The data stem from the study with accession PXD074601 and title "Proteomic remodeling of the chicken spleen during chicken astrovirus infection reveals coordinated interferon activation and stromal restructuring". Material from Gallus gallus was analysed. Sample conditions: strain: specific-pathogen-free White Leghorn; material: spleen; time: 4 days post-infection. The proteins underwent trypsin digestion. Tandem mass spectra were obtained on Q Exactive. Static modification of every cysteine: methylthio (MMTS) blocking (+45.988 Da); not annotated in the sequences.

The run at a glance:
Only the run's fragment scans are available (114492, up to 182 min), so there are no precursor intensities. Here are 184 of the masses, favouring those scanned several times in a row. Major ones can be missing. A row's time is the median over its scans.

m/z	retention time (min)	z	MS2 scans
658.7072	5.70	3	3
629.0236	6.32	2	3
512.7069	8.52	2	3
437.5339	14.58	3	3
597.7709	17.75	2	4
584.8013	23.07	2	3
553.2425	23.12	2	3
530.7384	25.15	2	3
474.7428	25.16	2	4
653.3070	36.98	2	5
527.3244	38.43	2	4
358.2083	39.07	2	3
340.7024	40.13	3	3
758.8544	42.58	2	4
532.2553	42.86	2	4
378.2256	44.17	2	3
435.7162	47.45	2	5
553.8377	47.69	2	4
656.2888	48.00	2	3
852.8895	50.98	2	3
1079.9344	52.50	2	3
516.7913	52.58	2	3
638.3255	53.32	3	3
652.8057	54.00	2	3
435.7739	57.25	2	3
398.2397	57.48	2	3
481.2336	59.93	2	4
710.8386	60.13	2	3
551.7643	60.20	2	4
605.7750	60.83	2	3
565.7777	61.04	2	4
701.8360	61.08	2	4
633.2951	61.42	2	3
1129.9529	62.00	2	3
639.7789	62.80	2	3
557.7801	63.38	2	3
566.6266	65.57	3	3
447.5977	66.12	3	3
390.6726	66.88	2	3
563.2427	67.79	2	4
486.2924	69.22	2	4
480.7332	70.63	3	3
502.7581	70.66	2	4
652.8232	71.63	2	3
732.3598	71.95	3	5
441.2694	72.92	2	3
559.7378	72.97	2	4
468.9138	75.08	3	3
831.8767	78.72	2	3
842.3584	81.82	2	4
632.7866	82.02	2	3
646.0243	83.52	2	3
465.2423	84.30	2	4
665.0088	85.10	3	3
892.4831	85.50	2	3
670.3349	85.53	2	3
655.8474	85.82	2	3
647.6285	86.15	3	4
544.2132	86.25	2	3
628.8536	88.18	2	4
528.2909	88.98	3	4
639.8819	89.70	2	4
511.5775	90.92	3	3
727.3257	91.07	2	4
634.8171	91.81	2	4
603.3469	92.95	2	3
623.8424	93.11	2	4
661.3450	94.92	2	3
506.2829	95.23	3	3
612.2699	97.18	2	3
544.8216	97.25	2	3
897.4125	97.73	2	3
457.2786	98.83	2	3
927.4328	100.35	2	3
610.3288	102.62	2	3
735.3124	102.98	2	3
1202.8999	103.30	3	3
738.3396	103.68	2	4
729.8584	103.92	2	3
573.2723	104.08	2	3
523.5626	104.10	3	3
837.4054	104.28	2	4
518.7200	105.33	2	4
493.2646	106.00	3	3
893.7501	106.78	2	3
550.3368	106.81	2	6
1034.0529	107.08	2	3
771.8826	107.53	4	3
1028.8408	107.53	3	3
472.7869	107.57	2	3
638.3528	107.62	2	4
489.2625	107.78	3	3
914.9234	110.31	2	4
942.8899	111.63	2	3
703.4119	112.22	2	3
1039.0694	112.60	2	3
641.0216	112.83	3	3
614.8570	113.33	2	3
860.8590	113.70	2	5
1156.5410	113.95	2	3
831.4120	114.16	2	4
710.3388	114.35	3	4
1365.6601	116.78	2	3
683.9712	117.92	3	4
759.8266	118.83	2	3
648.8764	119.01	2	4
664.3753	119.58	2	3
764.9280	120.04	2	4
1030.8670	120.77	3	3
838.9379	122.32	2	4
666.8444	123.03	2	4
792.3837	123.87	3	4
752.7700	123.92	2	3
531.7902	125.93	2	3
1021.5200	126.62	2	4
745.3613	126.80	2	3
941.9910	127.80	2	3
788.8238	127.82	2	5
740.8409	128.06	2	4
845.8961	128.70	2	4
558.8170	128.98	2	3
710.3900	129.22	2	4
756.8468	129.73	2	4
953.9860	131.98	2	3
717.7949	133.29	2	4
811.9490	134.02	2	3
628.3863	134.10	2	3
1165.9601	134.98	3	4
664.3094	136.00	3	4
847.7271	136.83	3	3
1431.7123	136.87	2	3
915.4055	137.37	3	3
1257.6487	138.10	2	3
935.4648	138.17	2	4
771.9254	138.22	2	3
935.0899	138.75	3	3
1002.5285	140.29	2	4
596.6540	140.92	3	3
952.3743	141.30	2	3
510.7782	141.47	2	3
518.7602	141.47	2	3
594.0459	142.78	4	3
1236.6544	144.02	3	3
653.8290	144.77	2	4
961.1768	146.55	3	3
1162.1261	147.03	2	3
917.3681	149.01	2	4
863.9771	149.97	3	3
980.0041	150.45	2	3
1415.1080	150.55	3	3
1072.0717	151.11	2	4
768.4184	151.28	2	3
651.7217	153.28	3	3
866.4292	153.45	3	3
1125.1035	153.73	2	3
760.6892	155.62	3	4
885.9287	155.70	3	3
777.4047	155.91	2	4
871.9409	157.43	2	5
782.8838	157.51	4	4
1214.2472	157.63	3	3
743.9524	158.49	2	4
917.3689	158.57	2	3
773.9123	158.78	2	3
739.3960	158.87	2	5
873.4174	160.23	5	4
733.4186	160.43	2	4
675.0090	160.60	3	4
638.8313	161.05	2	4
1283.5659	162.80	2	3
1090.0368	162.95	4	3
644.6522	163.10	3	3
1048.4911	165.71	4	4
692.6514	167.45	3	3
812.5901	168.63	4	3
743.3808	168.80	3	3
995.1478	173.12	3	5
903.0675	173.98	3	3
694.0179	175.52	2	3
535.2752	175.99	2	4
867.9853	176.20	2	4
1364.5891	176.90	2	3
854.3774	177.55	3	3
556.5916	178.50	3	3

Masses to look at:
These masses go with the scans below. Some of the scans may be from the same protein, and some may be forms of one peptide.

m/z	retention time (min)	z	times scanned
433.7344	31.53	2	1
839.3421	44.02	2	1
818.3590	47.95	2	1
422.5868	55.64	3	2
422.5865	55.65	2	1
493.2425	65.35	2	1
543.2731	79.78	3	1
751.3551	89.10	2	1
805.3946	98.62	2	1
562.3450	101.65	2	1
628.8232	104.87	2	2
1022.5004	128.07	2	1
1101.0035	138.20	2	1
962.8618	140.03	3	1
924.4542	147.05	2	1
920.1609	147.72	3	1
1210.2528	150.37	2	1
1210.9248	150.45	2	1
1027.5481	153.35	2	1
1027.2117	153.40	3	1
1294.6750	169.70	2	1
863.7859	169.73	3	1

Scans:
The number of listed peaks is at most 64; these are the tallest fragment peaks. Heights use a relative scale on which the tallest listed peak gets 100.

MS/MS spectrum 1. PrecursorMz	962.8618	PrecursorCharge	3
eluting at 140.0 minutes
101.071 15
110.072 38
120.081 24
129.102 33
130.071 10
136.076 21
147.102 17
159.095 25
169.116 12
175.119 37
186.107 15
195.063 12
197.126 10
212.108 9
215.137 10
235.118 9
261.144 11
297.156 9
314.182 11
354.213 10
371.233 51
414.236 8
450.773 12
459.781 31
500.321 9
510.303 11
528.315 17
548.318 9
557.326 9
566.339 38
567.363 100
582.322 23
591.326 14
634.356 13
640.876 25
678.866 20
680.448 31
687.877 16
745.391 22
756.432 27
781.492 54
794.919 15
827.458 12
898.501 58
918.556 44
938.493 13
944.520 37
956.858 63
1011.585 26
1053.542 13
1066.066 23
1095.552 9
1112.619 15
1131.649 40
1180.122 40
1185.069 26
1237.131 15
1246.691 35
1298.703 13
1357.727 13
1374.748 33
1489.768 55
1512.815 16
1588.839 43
Candidate: KGQTIIDAALTSVVDQDGGVHTLPVPVR (prob. 99%)
Protein: Nucleoporin 210 (NUP210, A0A8V1A6M1)
Matched peaks:
| m/z | ion |
|---|---|
| 175.12 | y1 |
| 371.23 | y3 |
| 567.36 | y5 |
| 680.45 | y6 |
| 781.49 | y7 |
| 918.56 | y8 |
| 459.78 | y8(2+) |
| 1131.65 | y11 |
| 566.34 | y11(2+) |
| 1246.69 | y12 |
| 1374.75 | y13 |
| 687.88 | y13(2+) |
| 1489.77 | y14 |
| 745.39 | y14(2+) |
| 1588.84 | y15 |
| 794.92 | y15(2+) |
| 938.49 | y18(2+) |
| 1066.07 | y21(2+) |
| 1180.12 | y23(2+) |
| 314.18 | b3 |
| 528.32 | b5 |
| 756.43 | b7 |
| 827.46 | b8 |
| 414.24 | b8(2+) |
| 898.50 | b9 |
| 1011.59 | b10 |
| 1112.62 | b11 |
| 1512.82 | b15 |
| 1053.54 | b21(2+) |
| 354.21 | y3-NH3 |
| 450.77 | y8-H2O(2+) |
| 557.33 | y11-H2O(2+) |
| 1357.73 | y13-NH3 |
| 678.87 | y13-H2O(2+) |
| 297.16 | b3-NH3 |
| 510.30 | b5-H2O |
| 591.33 | b12-H2O(2+) |
| 640.88 | b13-H2O(2+) |
| 1095.55 | b22-NH3(2+) |
| 1298.70 | b26-NH3(2+) |
| 500.32 | a5 |
| 956.86 | parent-H2O(3+) |
| 197.13 | internal-PV |
| 215.14 | internal-TI |
| 101.07 | imm Q |
| 110.07 | imm H |

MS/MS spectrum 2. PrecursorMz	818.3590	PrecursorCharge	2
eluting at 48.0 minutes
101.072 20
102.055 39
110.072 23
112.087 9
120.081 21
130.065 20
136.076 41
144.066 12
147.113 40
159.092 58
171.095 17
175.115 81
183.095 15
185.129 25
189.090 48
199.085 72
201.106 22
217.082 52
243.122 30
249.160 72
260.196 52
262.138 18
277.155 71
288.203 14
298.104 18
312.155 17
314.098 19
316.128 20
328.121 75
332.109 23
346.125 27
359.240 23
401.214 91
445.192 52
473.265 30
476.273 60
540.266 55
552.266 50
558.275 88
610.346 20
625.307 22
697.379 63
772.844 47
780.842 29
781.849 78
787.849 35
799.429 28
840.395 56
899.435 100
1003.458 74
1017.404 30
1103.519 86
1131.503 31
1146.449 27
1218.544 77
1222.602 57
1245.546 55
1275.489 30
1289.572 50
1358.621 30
Candidate: DTEADGFSDSHNALR picked at isotope +1 (prob. 99%)
Protein: Nucleoporin 210 (NUP210, A0A8V1A6M1)
Matched peaks:
| m/z | ion |
|---|---|
| 288.20 | y2 |
| 359.24 | y3 |
| 610.35 | y5 |
| 697.38 | y6 |
| 899.44 | y8 |
| 1103.52 | y10 |
| 552.27 | y10(2+) |
| 1218.54 | y11 |
| 1289.57 | y12 |
| 217.08 | b2 |
| 346.13 | b3 |
| 189.09 | a2 |
| 102.06 | imm E |
| 110.07 | imm H |
| 112.09 | imm R-NH3 |
| 120.08 | imm F |

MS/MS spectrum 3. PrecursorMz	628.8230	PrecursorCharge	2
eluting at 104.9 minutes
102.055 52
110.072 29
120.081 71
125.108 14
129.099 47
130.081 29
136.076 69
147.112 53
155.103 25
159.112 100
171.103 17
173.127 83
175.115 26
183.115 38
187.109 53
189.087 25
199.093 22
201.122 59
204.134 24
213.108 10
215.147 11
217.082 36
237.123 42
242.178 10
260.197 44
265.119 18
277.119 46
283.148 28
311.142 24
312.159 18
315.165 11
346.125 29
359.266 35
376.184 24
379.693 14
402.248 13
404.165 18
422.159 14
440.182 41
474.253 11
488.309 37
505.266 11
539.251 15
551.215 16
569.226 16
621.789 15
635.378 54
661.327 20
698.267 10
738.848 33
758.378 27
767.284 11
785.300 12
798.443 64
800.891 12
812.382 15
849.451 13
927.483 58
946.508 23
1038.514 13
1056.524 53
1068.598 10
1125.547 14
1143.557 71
Candidate: LSEEYFEVLK (prob. 99%)
Protein: Nucleoporin 210 (NUP210, A0A8V1A6M1)
Matched peaks:
| m/z | ion |
|---|---|
| 147.11 | y1 |
| 260.20 | y2 |
| 359.27 | y3 |
| 488.31 | y4 |
| 635.38 | y5 |
| 798.44 | y6 |
| 927.48 | y7 |
| 1056.52 | y8 |
| 1143.56 | y9 |
| 201.12 | b2 |
| 1038.51 | y8-H2O |
| 1125.55 | y9-H2O |
| 183.12 | b2-H2O |
| 312.16 | b3-H2O |
| 173.13 | a2 |
| 189.09 | internal-SE-CO |
| 217.08 | internal-SE |
| 277.12 | internal-FE |
| 311.14 | internal-YF |
| 346.13 | internal-SEE |
| 376.18 | internal-FEV |
| 422.16 | internal-EEY |
| 440.18 | internal-EYF |
| 539.25 | internal-YFEV |
| 569.23 | internal-EEYF |
| 102.06 | imm E |
| 120.08 | imm F |
| 136.08 | imm Y |

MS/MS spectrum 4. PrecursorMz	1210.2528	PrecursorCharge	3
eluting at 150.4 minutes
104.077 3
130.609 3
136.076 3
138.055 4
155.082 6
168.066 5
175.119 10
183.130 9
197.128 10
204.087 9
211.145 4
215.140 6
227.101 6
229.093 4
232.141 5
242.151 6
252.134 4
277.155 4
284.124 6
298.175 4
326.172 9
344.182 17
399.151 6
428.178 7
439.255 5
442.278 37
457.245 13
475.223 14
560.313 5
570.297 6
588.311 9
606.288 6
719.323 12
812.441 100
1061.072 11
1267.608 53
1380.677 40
Candidate: ITELMMPSDQYELQLQNNVLGPEGDPSWPVAR picked at isotope +1 (prob. 75%); else ITELMMPSDQYELQLQN[+0.9840]NVLGPEGDPSWPVAR (prob. 5%); else another sequence or form (prob. 20%)
The extra dalton could be deamidation or an isotope peak.
Protein: Nucleoporin 210 (NUP210, A0A8V1A6M1), if the peptide is right
Matched peaks, taking the likeliest candidate:
| m/z | ion |
|---|---|
| 175.12 | y1 |
| 442.28 | y4 |
| 812.44 | y7 |
| 1267.61 | y12 |
| 215.14 | b2 |
| 344.18 | b3 |
| 588.31 | b5 |
| 197.13 | b2-H2O |
| 326.17 | b3-H2O |
| 439.26 | b4-H2O |
| 570.30 | b5-H2O |
| 560.31 | a5 |
| 155.08 | internal-GP |
| 227.10 | internal-PE |
| 229.09 | internal-NN |
| 242.15 | internal-LQ |
| 284.12 | internal-GPE |
| 399.15 | internal-PEGD |
| 428.18 | internal-PSDQ |
| 475.22 | internal-TELM |
| 136.08 | imm Y |

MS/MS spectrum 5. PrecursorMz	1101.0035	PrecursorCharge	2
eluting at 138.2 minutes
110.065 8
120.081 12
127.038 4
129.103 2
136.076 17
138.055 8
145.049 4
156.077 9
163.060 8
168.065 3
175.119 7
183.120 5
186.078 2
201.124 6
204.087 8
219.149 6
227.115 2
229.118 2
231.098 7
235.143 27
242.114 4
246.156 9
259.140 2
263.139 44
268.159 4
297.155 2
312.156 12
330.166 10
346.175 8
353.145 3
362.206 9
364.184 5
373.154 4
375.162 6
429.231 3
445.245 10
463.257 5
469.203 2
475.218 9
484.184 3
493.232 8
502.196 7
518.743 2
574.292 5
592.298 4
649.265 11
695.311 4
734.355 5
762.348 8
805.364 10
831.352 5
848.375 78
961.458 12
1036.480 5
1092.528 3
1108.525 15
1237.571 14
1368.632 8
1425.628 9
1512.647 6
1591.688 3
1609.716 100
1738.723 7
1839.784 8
Candidate: VYVTEPSGMEFIPCQVEAR (prob. 99%)
Protein: Nucleoporin 210 (NUP210, A0A8V1A6M1)
Matched peaks:
| m/z | ion |
|---|---|
| 175.12 | y1 |
| 246.16 | y2 |
| 848.38 | y7 |
| 961.46 | y8 |
| 1108.53 | y9 |
| 1237.57 | y10 |
| 1425.63 | y12 |
| 1512.65 | y13 |
| 1609.72 | y14 |
| 805.36 | y14(2+) |
| 1839.78 | y16 |
| 263.14 | b2 |
| 362.21 | b3 |
| 463.26 | b4 |
| 592.30 | b5 |
| 831.35 | y7-NH3 |
| 1591.69 | y14-H2O |
| 445.25 | b4-H2O |
| 574.29 | b5-H2O |
| 235.14 | a2 |
| 201.12 | internal-VT |
| 229.12 | internal-VE |
| 231.10 | internal-TE |
| 242.11 | internal-PSG |
| 312.16 | internal-VTE-H2O |
| 330.17 | internal-VTE |
| 346.18 | internal-YVT-H2O |
| 364.18 | internal-YVT |
| 373.15 | internal-PSGM |
| 493.23 | internal-YVTE |
| 502.20 | internal-PSGME |
| 649.27 | internal-PSGMEF |
| 120.08 | imm F |
| 136.08 | imm Y |

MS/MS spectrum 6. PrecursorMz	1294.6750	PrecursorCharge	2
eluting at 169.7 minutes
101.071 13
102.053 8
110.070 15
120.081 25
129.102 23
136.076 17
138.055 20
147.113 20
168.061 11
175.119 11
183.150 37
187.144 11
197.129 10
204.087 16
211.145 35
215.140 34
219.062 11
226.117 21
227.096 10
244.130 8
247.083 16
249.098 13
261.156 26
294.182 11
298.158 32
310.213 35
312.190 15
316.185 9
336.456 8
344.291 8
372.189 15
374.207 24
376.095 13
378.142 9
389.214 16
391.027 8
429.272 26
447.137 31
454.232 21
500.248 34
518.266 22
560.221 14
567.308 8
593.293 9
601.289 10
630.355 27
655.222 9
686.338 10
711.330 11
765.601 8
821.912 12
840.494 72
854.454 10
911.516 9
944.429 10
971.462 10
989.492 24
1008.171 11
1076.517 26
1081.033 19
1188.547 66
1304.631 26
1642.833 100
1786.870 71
Candidate: LTLTPIYGSPQLDLSCPLLQQNK (prob. 99%)
Protein: Nucleoporin 210 (NUP210, A0A8V1A6M1)
Matched peaks:
| m/z | ion |
|---|---|
| 147.11 | y1 |
| 261.16 | y2 |
| 389.21 | y3 |
| 630.36 | y5 |
| 840.49 | y7 |
| 989.49 | y8 |
| 1076.52 | y9 |
| 1304.63 | y11 |
| 1642.83 | y14 |
| 821.91 | y14(2+) |
| 1786.87 | y16 |
| 215.14 | b2 |
| 429.27 | b4 |
| 129.10 | y1-H2O |
| 244.13 | y2-NH3 |
| 372.19 | y3-NH3 |
| 500.25 | y4-NH3 |
| 197.13 | b2-H2O |
| 310.21 | b3-H2O |
| 187.14 | a2 |
| 183.15 | internal-PI-CO |
| 211.15 | internal-PI |
| 226.12 | internal-PQ |
| 294.18 | internal-LTP-H2O |
| 312.19 | internal-LTP |
| 316.19 | internal-TLT |
| 374.21 | internal-PIY |
| 454.23 | internal-PQLD |
| 101.07 | imm Q |
| 136.08 | imm Y |

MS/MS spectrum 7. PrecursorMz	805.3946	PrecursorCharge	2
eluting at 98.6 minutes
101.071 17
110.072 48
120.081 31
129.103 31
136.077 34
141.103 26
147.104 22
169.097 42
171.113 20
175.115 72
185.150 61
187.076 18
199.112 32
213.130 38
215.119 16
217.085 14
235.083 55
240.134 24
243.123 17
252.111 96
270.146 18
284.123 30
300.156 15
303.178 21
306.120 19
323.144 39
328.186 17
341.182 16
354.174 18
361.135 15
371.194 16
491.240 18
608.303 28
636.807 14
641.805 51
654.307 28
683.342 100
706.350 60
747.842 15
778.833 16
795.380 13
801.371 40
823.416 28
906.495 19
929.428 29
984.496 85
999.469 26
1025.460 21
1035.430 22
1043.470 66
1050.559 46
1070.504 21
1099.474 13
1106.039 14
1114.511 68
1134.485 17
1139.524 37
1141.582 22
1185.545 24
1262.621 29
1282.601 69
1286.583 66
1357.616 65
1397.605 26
Candidate: VLDPAANQFYNMAR (prob. 99%)
Protein: Nucleoporin 210 (NUP210, A0A8V1A6M1)
Matched peaks:
| m/z | ion |
|---|---|
| 491.24 | y4 |
| 654.31 | y5 |
| 801.37 | y6 |
| 929.43 | y7 |
| 1043.47 | y8 |
| 1114.51 | y9 |
| 1185.55 | y10 |
| 1282.60 | y11 |
| 641.81 | y11(2+) |
| 328.19 | b3 |
| 240.13 | internal-PAA |
| 284.12 | internal-DPA |
| 101.07 | imm Q |
| 120.08 | imm F |
| 136.08 | imm Y |

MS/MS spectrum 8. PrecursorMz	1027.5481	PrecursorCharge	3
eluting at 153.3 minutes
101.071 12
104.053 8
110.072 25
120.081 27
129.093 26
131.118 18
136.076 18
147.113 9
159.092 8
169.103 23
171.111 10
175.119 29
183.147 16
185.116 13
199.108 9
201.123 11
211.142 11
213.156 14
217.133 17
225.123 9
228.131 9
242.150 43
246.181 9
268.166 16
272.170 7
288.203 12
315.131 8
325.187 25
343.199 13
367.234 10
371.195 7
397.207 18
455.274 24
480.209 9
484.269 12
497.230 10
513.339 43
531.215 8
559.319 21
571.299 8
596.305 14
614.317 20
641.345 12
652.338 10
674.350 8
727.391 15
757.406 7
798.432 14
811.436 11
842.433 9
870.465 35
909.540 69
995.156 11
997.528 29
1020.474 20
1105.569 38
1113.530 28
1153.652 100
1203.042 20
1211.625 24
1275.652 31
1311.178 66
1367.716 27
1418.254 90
Candidate: SLGEQVIALTVGNNPSMTNPFPAVEPAVVK picked at isotope +1 (prob. 85%); else another sequence or form (prob. 15%)
Protein: Nucleoporin 210 (NUP210, A0A8V1A6M1)
Matched peaks:
| m/z | ion |
|---|---|
| 147.11 | y1 |
| 246.18 | y2 |
| 513.34 | y5 |
| 909.54 | y9 |
| 455.27 | y9(2+) |
| 1153.65 | y11 |
| 842.43 | y16(2+) |
| 201.12 | b2 |
| 614.32 | b6 |
| 727.39 | b7 |
| 798.43 | b8 |
| 497.23 | b5-H2O |
| 596.31 | b6-H2O |
| 268.17 | internal-PAV |
| 315.13 | internal-GEQ |
| 367.23 | internal-PAVV |
| 397.21 | internal-PAVE |
| 101.07 | imm Q |
| 104.05 | imm M |
| 120.08 | imm F |

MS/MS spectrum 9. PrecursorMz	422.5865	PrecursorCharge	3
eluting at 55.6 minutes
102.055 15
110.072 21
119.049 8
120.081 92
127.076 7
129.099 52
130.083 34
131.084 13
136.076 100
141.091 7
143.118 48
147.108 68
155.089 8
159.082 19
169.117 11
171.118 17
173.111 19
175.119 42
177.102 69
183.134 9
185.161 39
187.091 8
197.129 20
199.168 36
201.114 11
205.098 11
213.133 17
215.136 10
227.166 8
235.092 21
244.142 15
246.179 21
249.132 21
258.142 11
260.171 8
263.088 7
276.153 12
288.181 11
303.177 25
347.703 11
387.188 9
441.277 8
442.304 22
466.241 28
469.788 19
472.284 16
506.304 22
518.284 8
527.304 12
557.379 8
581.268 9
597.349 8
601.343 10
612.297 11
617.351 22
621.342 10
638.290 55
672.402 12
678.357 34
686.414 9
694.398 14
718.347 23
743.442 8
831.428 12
Candidate: VLDGPDKVPVVK (prob. 90%)
Protein: Nucleoporin 210 (NUP210, A0A8V1A6M1)
Matched peaks:
| m/z | ion |
|---|---|
| 246.18 | y2 |
| 442.30 | y4 |
| 441.28 | y8(2+) |
| 469.79 | y9(2+) |
| 527.30 | y10(2+) |

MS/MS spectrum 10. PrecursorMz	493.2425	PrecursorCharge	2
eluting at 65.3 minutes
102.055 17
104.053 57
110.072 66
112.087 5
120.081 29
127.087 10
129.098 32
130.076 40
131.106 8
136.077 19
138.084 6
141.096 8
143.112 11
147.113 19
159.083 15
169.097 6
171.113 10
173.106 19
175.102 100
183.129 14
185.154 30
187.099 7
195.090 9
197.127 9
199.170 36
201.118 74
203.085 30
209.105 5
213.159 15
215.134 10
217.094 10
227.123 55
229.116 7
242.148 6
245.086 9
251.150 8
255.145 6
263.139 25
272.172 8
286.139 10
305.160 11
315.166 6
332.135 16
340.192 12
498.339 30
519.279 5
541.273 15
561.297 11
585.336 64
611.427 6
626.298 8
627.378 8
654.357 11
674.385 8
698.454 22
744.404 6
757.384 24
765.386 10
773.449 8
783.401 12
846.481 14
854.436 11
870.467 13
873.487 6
Candidate: unknown

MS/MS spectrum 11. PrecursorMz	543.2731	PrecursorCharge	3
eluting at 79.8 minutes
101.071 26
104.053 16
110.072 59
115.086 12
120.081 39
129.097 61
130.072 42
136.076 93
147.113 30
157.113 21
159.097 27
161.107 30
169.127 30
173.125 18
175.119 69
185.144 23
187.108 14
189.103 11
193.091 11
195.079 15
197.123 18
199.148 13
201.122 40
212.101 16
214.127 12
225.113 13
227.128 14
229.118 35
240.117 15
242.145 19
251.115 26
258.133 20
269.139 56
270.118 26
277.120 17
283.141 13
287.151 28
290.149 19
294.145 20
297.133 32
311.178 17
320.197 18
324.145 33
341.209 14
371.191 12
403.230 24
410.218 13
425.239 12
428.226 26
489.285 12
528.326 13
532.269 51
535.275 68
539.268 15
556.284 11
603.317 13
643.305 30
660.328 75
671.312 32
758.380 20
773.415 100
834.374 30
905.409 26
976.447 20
Candidate: NPVLDLAAYDQHGSK (prob. 99%)
Protein: Nucleoporin 210 (NUP210, A0A8V1A6M1)
Matched peaks:
| m/z | ion |
|---|---|
| 147.11 | y1 |
| 428.23 | y4 |
| 556.28 | y5 |
| 671.31 | y6 |
| 834.37 | y7 |
| 905.41 | y8 |
| 976.45 | y9 |
| 212.10 | b2 |
| 410.22 | y4-H2O |
| 195.08 | b2-NH3 |
| 294.15 | b3-NH3 |
| 660.33 | b12-H2O(2+) |
| 371.19 | internal-DLAA |
| 425.24 | internal-PVLD |
| 101.07 | imm Q |
| 110.07 | imm H |
| 136.08 | imm Y |

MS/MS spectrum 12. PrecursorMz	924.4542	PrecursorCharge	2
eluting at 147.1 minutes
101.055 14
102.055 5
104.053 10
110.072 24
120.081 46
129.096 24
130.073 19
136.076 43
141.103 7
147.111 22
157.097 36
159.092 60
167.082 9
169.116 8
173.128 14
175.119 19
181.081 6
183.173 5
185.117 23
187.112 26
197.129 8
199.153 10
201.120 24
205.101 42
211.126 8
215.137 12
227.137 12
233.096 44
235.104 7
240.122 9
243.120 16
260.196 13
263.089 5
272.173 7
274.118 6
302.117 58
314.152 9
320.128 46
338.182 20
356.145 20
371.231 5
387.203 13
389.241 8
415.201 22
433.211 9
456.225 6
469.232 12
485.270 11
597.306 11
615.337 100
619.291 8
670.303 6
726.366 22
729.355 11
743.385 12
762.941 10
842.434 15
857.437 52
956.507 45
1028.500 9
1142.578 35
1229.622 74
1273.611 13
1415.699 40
Candidate: TMSLWSWVNQPEELK (prob. 99%)
Protein: Myotubularin-related protein 9 (MTMR9, A0A8V0YK87)
Matched peaks:
| m/z | ion |
|---|---|
| 147.11 | y1 |
| 260.20 | y2 |
| 389.24 | y3 |
| 615.34 | y5 |
| 743.39 | y6 |
| 857.44 | y7 |
| 956.51 | y8 |
| 1142.58 | y9 |
| 1229.62 | y10 |
| 1415.70 | y11 |
| 233.10 | b2 |
| 320.13 | b3 |
| 433.21 | b4 |
| 619.29 | b5 |
| 371.23 | y3-H2O |
| 726.37 | y6-NH3 |
| 302.12 | b3-H2O |
| 415.20 | b4-H2O |
| 205.10 | a2 |
| 274.12 | internal-WS |
| 356.15 | internal-PEE |
| 387.20 | internal-SLW |
| 469.23 | internal-PEEL |
| 102.06 | imm E |
| 104.05 | imm M |
| 159.09 | imm W |

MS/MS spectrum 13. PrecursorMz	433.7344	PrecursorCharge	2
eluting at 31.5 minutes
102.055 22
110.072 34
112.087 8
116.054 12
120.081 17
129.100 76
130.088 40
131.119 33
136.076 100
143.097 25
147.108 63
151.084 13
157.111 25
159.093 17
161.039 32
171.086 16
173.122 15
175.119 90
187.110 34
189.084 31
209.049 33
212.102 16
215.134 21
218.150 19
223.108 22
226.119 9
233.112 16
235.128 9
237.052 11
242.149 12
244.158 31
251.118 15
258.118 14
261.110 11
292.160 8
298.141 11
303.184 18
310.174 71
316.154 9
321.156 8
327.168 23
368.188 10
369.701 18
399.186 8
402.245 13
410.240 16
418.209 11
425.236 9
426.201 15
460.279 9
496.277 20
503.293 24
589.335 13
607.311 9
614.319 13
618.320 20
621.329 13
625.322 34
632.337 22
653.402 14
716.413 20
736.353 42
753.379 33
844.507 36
Candidate: IQESVYK (prob. 70%); else another sequence or form (prob. 30%)
Protein: Nucleoporin 210 (NUP210, A0A8V1A6M1), if the peptide is right
Matched peaks:
| m/z | ion |
|---|---|
| 310.17 | y2 |
| 496.28 | y4 |
| 625.32 | y5 |
| 753.38 | y6 |
| 242.15 | b2 |
| 130.09 | y1-NH3 |
| 607.31 | y5-H2O |
| 736.35 | y6-NH3 |
| 368.19 | y6-H2O(2+) |
| 102.06 | imm E |
| 136.08 | imm Y |

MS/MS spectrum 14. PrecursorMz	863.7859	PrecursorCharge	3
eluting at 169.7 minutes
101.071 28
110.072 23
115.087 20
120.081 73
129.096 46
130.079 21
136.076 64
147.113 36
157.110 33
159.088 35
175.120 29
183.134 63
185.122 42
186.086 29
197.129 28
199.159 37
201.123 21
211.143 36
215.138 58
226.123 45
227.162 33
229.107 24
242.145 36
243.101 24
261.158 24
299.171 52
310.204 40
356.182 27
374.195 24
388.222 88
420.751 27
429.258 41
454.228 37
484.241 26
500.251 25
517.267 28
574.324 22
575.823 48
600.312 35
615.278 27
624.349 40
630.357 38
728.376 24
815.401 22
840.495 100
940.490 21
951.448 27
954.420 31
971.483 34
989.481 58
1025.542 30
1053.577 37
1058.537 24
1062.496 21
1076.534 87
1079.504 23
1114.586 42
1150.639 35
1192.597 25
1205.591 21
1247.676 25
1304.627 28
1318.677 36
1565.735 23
Candidate: LTLTPIYGSPQLDLSCPLLQQNK picked at isotope +1 (prob. 85%); else another sequence or form (prob. 15%)
Protein: Nucleoporin 210 (NUP210, A0A8V1A6M1)
Matched peaks:
| m/z | ion |
|---|---|
| 147.11 | y1 |
| 261.16 | y2 |
| 517.27 | y4 |
| 630.36 | y5 |
| 840.50 | y7 |
| 420.75 | y7(2+) |
| 989.48 | y8 |
| 1076.53 | y9 |
| 1304.63 | y11 |
| 215.14 | b2 |
| 500.25 | y4-NH3 |
| 197.13 | b2-H2O |
| 454.23 | internal-PQLD |
| 101.07 | imm Q |
| 136.08 | imm Y |

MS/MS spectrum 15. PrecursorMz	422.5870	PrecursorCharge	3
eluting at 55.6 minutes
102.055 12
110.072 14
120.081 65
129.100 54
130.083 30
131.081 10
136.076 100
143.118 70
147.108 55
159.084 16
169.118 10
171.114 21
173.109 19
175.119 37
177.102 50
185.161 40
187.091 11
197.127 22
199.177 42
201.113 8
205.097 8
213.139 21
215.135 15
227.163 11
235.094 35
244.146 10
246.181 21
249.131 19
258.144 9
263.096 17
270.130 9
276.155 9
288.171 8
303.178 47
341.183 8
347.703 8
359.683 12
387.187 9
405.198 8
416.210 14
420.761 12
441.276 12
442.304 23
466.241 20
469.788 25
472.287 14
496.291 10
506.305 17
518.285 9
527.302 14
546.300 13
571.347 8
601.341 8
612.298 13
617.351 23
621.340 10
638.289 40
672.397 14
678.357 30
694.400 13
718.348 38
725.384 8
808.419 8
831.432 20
The same precursor as scan 9 and at about the same time. Shared peaks include scan 9's y2, y4, y8(2+), y9(2+) and y10(2+).
Candidate: VLDGPDKVPVVK (prob. 90%)
Protein: Nucleoporin 210 (NUP210, A0A8V1A6M1)
Matched peaks:
| m/z | ion |
|---|---|
| 246.18 | y2 |
| 442.30 | y4 |
| 441.28 | y8(2+) |
| 469.79 | y9(2+) |
| 527.30 | y10(2+) |
| 725.38 | b7 |
| 213.14 | y4-NH3(2+) |

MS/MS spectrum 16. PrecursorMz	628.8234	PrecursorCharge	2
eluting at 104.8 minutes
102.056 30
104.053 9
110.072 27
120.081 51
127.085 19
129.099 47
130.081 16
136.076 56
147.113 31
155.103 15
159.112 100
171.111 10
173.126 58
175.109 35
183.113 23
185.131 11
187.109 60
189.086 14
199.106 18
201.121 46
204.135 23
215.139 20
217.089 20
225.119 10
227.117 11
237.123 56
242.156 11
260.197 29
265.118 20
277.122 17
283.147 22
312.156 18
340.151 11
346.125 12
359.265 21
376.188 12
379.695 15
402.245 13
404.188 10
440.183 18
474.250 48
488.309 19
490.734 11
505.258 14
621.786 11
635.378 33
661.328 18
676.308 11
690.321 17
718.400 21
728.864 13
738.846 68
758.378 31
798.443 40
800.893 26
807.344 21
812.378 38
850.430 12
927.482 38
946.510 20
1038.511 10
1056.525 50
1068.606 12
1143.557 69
Same precursor as scan 3 and at about the same time. Shared peaks include scan 3's y2, y3, y4, y5, y6, y7, y8 and y9.
Candidate: LSEEYFEVLK (prob. 99%)
Protein: Nucleoporin 210 (NUP210, A0A8V1A6M1)
Matched peaks:
| m/z | ion |
|---|---|
| 147.11 | y1 |
| 260.20 | y2 |
| 359.27 | y3 |
| 488.31 | y4 |
| 635.38 | y5 |
| 798.44 | y6 |
| 927.48 | y7 |
| 1056.53 | y8 |
| 1143.56 | y9 |
| 201.12 | b2 |
| 1038.51 | y8-H2O |
| 183.11 | b2-H2O |
| 312.16 | b3-H2O |
| 173.13 | a2 |
| 346.13 | internal-SEE |
| 376.19 | internal-FEV |
| 440.18 | internal-EYF |
| 102.06 | imm E |
| 120.08 | imm F |
| 136.08 | imm Y |

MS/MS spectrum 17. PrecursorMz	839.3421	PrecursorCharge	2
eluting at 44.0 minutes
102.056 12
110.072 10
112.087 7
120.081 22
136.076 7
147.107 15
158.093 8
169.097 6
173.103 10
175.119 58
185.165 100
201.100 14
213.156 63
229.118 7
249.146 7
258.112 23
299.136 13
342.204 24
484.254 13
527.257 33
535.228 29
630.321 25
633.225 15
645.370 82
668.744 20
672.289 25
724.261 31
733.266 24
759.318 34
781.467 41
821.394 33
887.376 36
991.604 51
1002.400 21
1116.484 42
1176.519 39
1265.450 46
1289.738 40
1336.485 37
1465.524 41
Candidate: LVEACNDQSHNMDR (prob. 99%)
Protein: Myotubularin-related protein 9 (MTMR9, A0A8V0YK87)
Matched peaks:
| m/z | ion |
|---|---|
| 175.12 | y1 |
| 535.23 | y4 |
| 672.29 | y5 |
| 759.32 | y6 |
| 887.38 | y7 |
| 1002.40 | y8 |
| 1265.45 | y10 |
| 633.23 | y10(2+) |
| 1336.49 | y11 |
| 668.74 | y11(2+) |
| 1465.52 | y12 |
| 733.27 | y12(2+) |
| 213.16 | b2 |
| 342.20 | b3 |
| 158.09 | y1-NH3 |
| 724.26 | y12-H2O(2+) |
| 185.17 | a2 |
| 229.12 | internal-VE |
| 102.06 | imm E |
| 110.07 | imm H |
| 112.09 | imm R-NH3 |

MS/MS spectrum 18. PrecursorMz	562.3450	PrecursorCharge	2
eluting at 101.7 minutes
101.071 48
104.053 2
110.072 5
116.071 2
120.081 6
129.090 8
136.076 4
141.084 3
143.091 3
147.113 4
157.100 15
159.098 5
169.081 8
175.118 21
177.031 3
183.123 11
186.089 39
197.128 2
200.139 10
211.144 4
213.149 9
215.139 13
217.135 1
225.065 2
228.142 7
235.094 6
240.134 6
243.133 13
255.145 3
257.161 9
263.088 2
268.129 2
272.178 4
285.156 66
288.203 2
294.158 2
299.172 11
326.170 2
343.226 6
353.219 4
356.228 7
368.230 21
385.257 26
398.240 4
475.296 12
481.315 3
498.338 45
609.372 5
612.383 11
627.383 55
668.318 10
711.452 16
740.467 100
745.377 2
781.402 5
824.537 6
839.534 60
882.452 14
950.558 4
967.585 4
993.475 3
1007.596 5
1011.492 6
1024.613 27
Candidate: VGQVLELPLR (prob. 99%)
Protein: Nucleoporin 210 (NUP210, A0A8V1A6M1)
Matched peaks:
| m/z | ion |
|---|---|
| 175.12 | y1 |
| 288.20 | y2 |
| 385.26 | y3 |
| 498.34 | y4 |
| 627.38 | y5 |
| 740.47 | y6 |
| 839.53 | y7 |
| 967.59 | y8 |
| 1024.61 | y9 |
| 285.16 | b3 |
| 368.23 | y3-NH3 |
| 481.32 | y4-NH3 |
| 609.37 | y5-H2O |
| 950.56 | y8-NH3 |
| 475.30 | y8-H2O(2+) |
| 1007.60 | y9-NH3 |
| 268.13 | b3-NH3 |
| 257.16 | a3 |
| 211.14 | internal-LP |
| 398.24 | internal-GQVL |
| 101.07 | imm Q |
Likely interfering peptide: IETITNMFR, charge 2, m/z 562.79; its peaks: b2 243.13, y5 668.32, y6 781.40, y7 882.45, y8 1011.49

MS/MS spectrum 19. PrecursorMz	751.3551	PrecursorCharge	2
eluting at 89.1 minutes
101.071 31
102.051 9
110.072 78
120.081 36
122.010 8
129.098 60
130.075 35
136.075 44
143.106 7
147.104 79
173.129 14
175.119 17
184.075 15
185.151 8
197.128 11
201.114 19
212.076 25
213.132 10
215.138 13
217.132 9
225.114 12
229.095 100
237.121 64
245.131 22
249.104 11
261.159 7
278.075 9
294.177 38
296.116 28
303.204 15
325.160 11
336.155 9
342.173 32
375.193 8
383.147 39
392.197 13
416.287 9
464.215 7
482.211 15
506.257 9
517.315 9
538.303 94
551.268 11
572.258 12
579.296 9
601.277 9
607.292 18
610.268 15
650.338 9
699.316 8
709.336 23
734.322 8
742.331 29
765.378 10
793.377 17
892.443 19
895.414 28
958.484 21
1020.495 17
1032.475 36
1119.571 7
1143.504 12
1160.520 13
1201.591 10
Candidate: NNIQHWVQVSCK (prob. 99%)
Protein: Nucleoporin 210 (NUP210, A0A8V1A6M1)
Matched peaks:
| m/z | ion |
|---|---|
| 383.15 | y3 |
| 482.21 | y4 |
| 610.27 | y5 |
| 709.34 | y6 |
| 895.41 | y7 |
| 1032.48 | y8 |
| 1160.52 | y9 |
| 229.10 | b2 |
| 342.17 | b3 |
| 607.29 | b5 |
| 793.38 | b6 |
| 892.44 | b7 |
| 1020.50 | b8 |
| 1119.57 | b9 |
| 1143.50 | y9-NH3 |
| 572.26 | y9-NH3(2+) |
| 579.30 | a5 |
| 765.38 | a6 |
| 551.27 | internal-QHWV |
| 101.07 | imm Q |
| 110.07 | imm H |

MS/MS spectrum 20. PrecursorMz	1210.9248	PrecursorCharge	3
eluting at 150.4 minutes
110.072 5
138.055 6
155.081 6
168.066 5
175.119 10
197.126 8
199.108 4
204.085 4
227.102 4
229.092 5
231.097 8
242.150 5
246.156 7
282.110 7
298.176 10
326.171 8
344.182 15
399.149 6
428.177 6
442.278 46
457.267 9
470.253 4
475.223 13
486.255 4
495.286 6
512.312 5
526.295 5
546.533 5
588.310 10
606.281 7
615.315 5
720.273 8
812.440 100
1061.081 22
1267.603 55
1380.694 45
Candidate: ITELMMPSDQYELQLQNNVLGPEGDPSWPVAR picked at isotope +3 (prob. 85%); else another sequence or form (prob. 15%)
Protein: Nucleoporin 210 (NUP210, A0A8V1A6M1)
Matched peaks:
| m/z | ion |
|---|---|
| 175.12 | y1 |
| 246.16 | y2 |
| 442.28 | y4 |
| 812.44 | y7 |
| 1267.60 | y12 |
| 1380.69 | y13 |
| 344.18 | b3 |
| 457.27 | b4 |
| 588.31 | b5 |
| 197.13 | b2-H2O |
| 326.17 | b3-H2O |
| 155.08 | internal-GP |
| 199.11 | internal-PE-CO |
| 227.10 | internal-PE |
| 229.09 | internal-NN |
| 231.10 | internal-TE |
| 242.15 | internal-LQ |
| 399.15 | internal-PEGD |
| 428.18 | internal-PSDQ |
| 475.22 | internal-TELM |

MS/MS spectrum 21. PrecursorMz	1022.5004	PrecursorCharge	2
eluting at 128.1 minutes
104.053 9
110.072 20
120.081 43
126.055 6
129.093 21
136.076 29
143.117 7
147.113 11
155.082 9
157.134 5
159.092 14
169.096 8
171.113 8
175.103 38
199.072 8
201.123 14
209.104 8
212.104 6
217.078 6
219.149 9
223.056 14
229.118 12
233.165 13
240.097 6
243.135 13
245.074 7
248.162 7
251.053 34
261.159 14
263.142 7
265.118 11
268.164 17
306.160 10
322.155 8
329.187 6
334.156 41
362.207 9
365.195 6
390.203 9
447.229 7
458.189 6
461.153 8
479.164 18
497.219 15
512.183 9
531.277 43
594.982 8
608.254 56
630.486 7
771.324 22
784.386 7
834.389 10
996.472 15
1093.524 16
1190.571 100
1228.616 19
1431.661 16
Candidate: FLESTYIPPPYISEMEK (prob. 90%)
Protein: Nucleoporin 210 (NUP210, A0A8V1A6M1)
Matched peaks:
| m/z | ion |
|---|---|
| 147.11 | y1 |
| 996.47 | y8 |
| 1093.52 | y9 |
| 1190.57 | y10 |
| 784.39 | y13(2+) |
| 261.16 | b2 |
| 390.20 | b3 |
| 233.17 | a2 |
| 362.21 | a3 |
| 104.05 | imm M |
| 120.08 | imm F |
| 136.08 | imm Y |

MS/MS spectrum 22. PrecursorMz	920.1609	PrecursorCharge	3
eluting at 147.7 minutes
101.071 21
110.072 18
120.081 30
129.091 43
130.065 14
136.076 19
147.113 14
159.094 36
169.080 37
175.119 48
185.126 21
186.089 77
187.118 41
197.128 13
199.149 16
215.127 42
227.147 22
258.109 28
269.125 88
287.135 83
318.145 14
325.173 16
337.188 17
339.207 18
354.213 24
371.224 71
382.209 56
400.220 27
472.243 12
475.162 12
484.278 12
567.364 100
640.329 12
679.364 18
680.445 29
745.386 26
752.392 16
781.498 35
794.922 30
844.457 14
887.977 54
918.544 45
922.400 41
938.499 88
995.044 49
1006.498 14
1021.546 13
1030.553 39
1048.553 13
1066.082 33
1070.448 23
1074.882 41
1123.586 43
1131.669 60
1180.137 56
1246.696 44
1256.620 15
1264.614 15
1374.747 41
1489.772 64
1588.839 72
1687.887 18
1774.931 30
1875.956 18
Against scan 1, the neutral mass is about 128.10 Da lighter. The peaks in common include scan 1's y13, y14, y14(2+), y15, y15(2+), y18(2+), y21(2+) and y23(2+). Shifted by that mass: scan 1's b5 to 400.22 (b4 here).
Candidate: GQTIIDAALTSVVDQDGGVHTLPVPVR (prob. 99%)
Protein: Nucleoporin 210 (NUP210, A0A8V1A6M1)
Matched peaks:
| m/z | ion |
|---|---|
| 175.12 | y1 |
| 567.36 | y5 |
| 680.45 | y6 |
| 781.50 | y7 |
| 918.54 | y8 |
| 1131.67 | y11 |
| 1246.70 | y12 |
| 1374.75 | y13 |
| 1489.77 | y14 |
| 745.39 | y14(2+) |
| 1588.84 | y15 |
| 794.92 | y15(2+) |
| 1687.89 | y16 |
| 844.46 | y16(2+) |
| 1774.93 | y17 |
| 887.98 | y17(2+) |
| 1875.96 | y18 |
| 938.50 | y18(2+) |
| 995.04 | y19(2+) |
| 1030.55 | y20(2+) |
| 1066.08 | y21(2+) |
| 1123.59 | y22(2+) |
| 1180.14 | y23(2+) |
| 186.09 | b2 |
| 287.14 | b3 |
| 400.22 | b4 |
| 354.21 | y3-NH3 |
| 227.15 | y4-NH3(2+) |
| 679.36 | y13-NH3(2+) |
| 1021.55 | y20-H2O(2+) |
| 269.13 | b3-H2O |
| 382.21 | b4-H2O |
| 752.39 | b8-H2O |
| 197.13 | internal-PV |
| 258.11 | internal-DAA |
| 101.07 | imm Q |
| 110.07 | imm H |

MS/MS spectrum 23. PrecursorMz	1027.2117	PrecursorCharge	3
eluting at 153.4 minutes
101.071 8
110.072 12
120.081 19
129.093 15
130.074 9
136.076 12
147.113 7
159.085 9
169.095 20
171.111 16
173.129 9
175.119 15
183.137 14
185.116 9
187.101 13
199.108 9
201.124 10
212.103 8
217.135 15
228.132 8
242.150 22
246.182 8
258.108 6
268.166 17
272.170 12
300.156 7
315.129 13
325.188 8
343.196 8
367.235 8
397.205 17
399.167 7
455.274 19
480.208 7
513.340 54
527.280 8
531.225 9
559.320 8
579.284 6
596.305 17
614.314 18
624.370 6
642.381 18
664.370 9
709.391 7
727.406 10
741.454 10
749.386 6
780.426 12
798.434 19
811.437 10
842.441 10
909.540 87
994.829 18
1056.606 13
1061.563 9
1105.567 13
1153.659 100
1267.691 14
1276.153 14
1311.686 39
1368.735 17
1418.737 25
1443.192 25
Candidate: SLGEQVIALTVGNNPSMTNPFPAVEPAVVK (prob. 99%)
Protein: Nucleoporin 210 (NUP210, A0A8V1A6M1)
Matched peaks:
| m/z | ion |
|---|---|
| 147.11 | y1 |
| 246.18 | y2 |
| 173.13 | y3(2+) |
| 513.34 | y5 |
| 642.38 | y6 |
| 741.45 | y7 |
| 909.54 | y9 |
| 455.27 | y9(2+) |
| 1056.61 | y10 |
| 1153.66 | y11 |
| 1267.69 | y12 |
| 842.44 | y16(2+) |
| 201.12 | b2 |
| 614.31 | b6 |
| 727.41 | b7 |
| 798.43 | b8 |
| 624.37 | y6-H2O |
| 596.31 | b6-H2O |
| 709.39 | b7-H2O |
| 780.43 | b8-H2O |
| 169.10 | internal-PA |
| 171.11 | internal-LG |
| 212.10 | internal-NP |
| 258.11 | internal-EQ |
| 268.17 | internal-PAV |
| 300.16 | internal-LGE |
| 315.13 | internal-GEQ |
| 367.24 | internal-PAVV |
| 397.21 | internal-PAVE |
| 531.23 | internal-PSMTN |
| 101.07 | imm Q |
| 120.08 | imm F |

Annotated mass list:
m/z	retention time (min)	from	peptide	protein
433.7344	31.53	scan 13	IQESVYK (uncertain)	NUP210, if the peptide is right
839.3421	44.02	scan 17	LVEACNDQSHNMDR	MTMR9
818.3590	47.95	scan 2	DTEADGFSDSHNALR picked at isotope +1	NUP210
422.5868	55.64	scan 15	VLDGPDKVPVVK	NUP210
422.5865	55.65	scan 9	VLDGPDKVPVVK	NUP210
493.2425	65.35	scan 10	unknown	-
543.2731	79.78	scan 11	NPVLDLAAYDQHGSK	NUP210
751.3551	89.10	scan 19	NNIQHWVQVSCK	NUP210
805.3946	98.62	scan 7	VLDPAANQFYNMAR	NUP210
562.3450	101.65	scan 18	VGQVLELPLR	NUP210
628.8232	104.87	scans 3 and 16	LSEEYFEVLK	NUP210
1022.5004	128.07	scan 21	FLESTYIPPPYISEMEK	NUP210
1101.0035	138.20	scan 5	VYVTEPSGMEFIPCQVEAR	NUP210
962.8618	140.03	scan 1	KGQTIIDAALTSVVDQDGGVHTLPVPVR	NUP210
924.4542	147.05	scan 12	TMSLWSWVNQPEELK	MTMR9
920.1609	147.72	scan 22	GQTIIDAALTSVVDQDGGVHTLPVPVR	NUP210
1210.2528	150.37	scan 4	ITELMMPSDQYELQLQNNVLGPEGDPSWPVAR picked at isotope +1 (uncertain)	NUP210, if the peptide is right
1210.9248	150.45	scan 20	ITELMMPSDQYELQLQNNVLGPEGDPSWPVAR picked at isotope +3	NUP210
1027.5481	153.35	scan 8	SLGEQVIALTVGNNPSMTNPFPAVEPAVVK picked at isotope +1	NUP210
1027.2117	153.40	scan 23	SLGEQVIALTVGNNPSMTNPFPAVEPAVVK	NUP210
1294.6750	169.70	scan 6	LTLTPIYGSPQLDLSCPLLQQNK	NUP210
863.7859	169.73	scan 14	LTLTPIYGSPQLDLSCPLLQQNK picked at isotope +1	NUP210

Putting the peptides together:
- Scans 1, 2, 3, 5, 6, 7, 8, 9, 11, 14, 15, 16, 18, 19, 20, 21, 22 and 23: 14 peptides of Nucleoporin 210 (NUP210, A0A8V1A6M1). These scans cover residues 160-174, 178-194, 267-298, 388-397, 412-439, 526-554, 698-739, 748-770, 780-794, 1255-1268 and 1318-1329 of its 1928 residues. Scans 4 and 13 may belong here too.
- Scans 12 and 17: 2 peptides of Myotubularin-related protein 9 (MTMR9, A0A8V0YK87). These scans cover residues 282-295 and 455-469 of its 563 residues.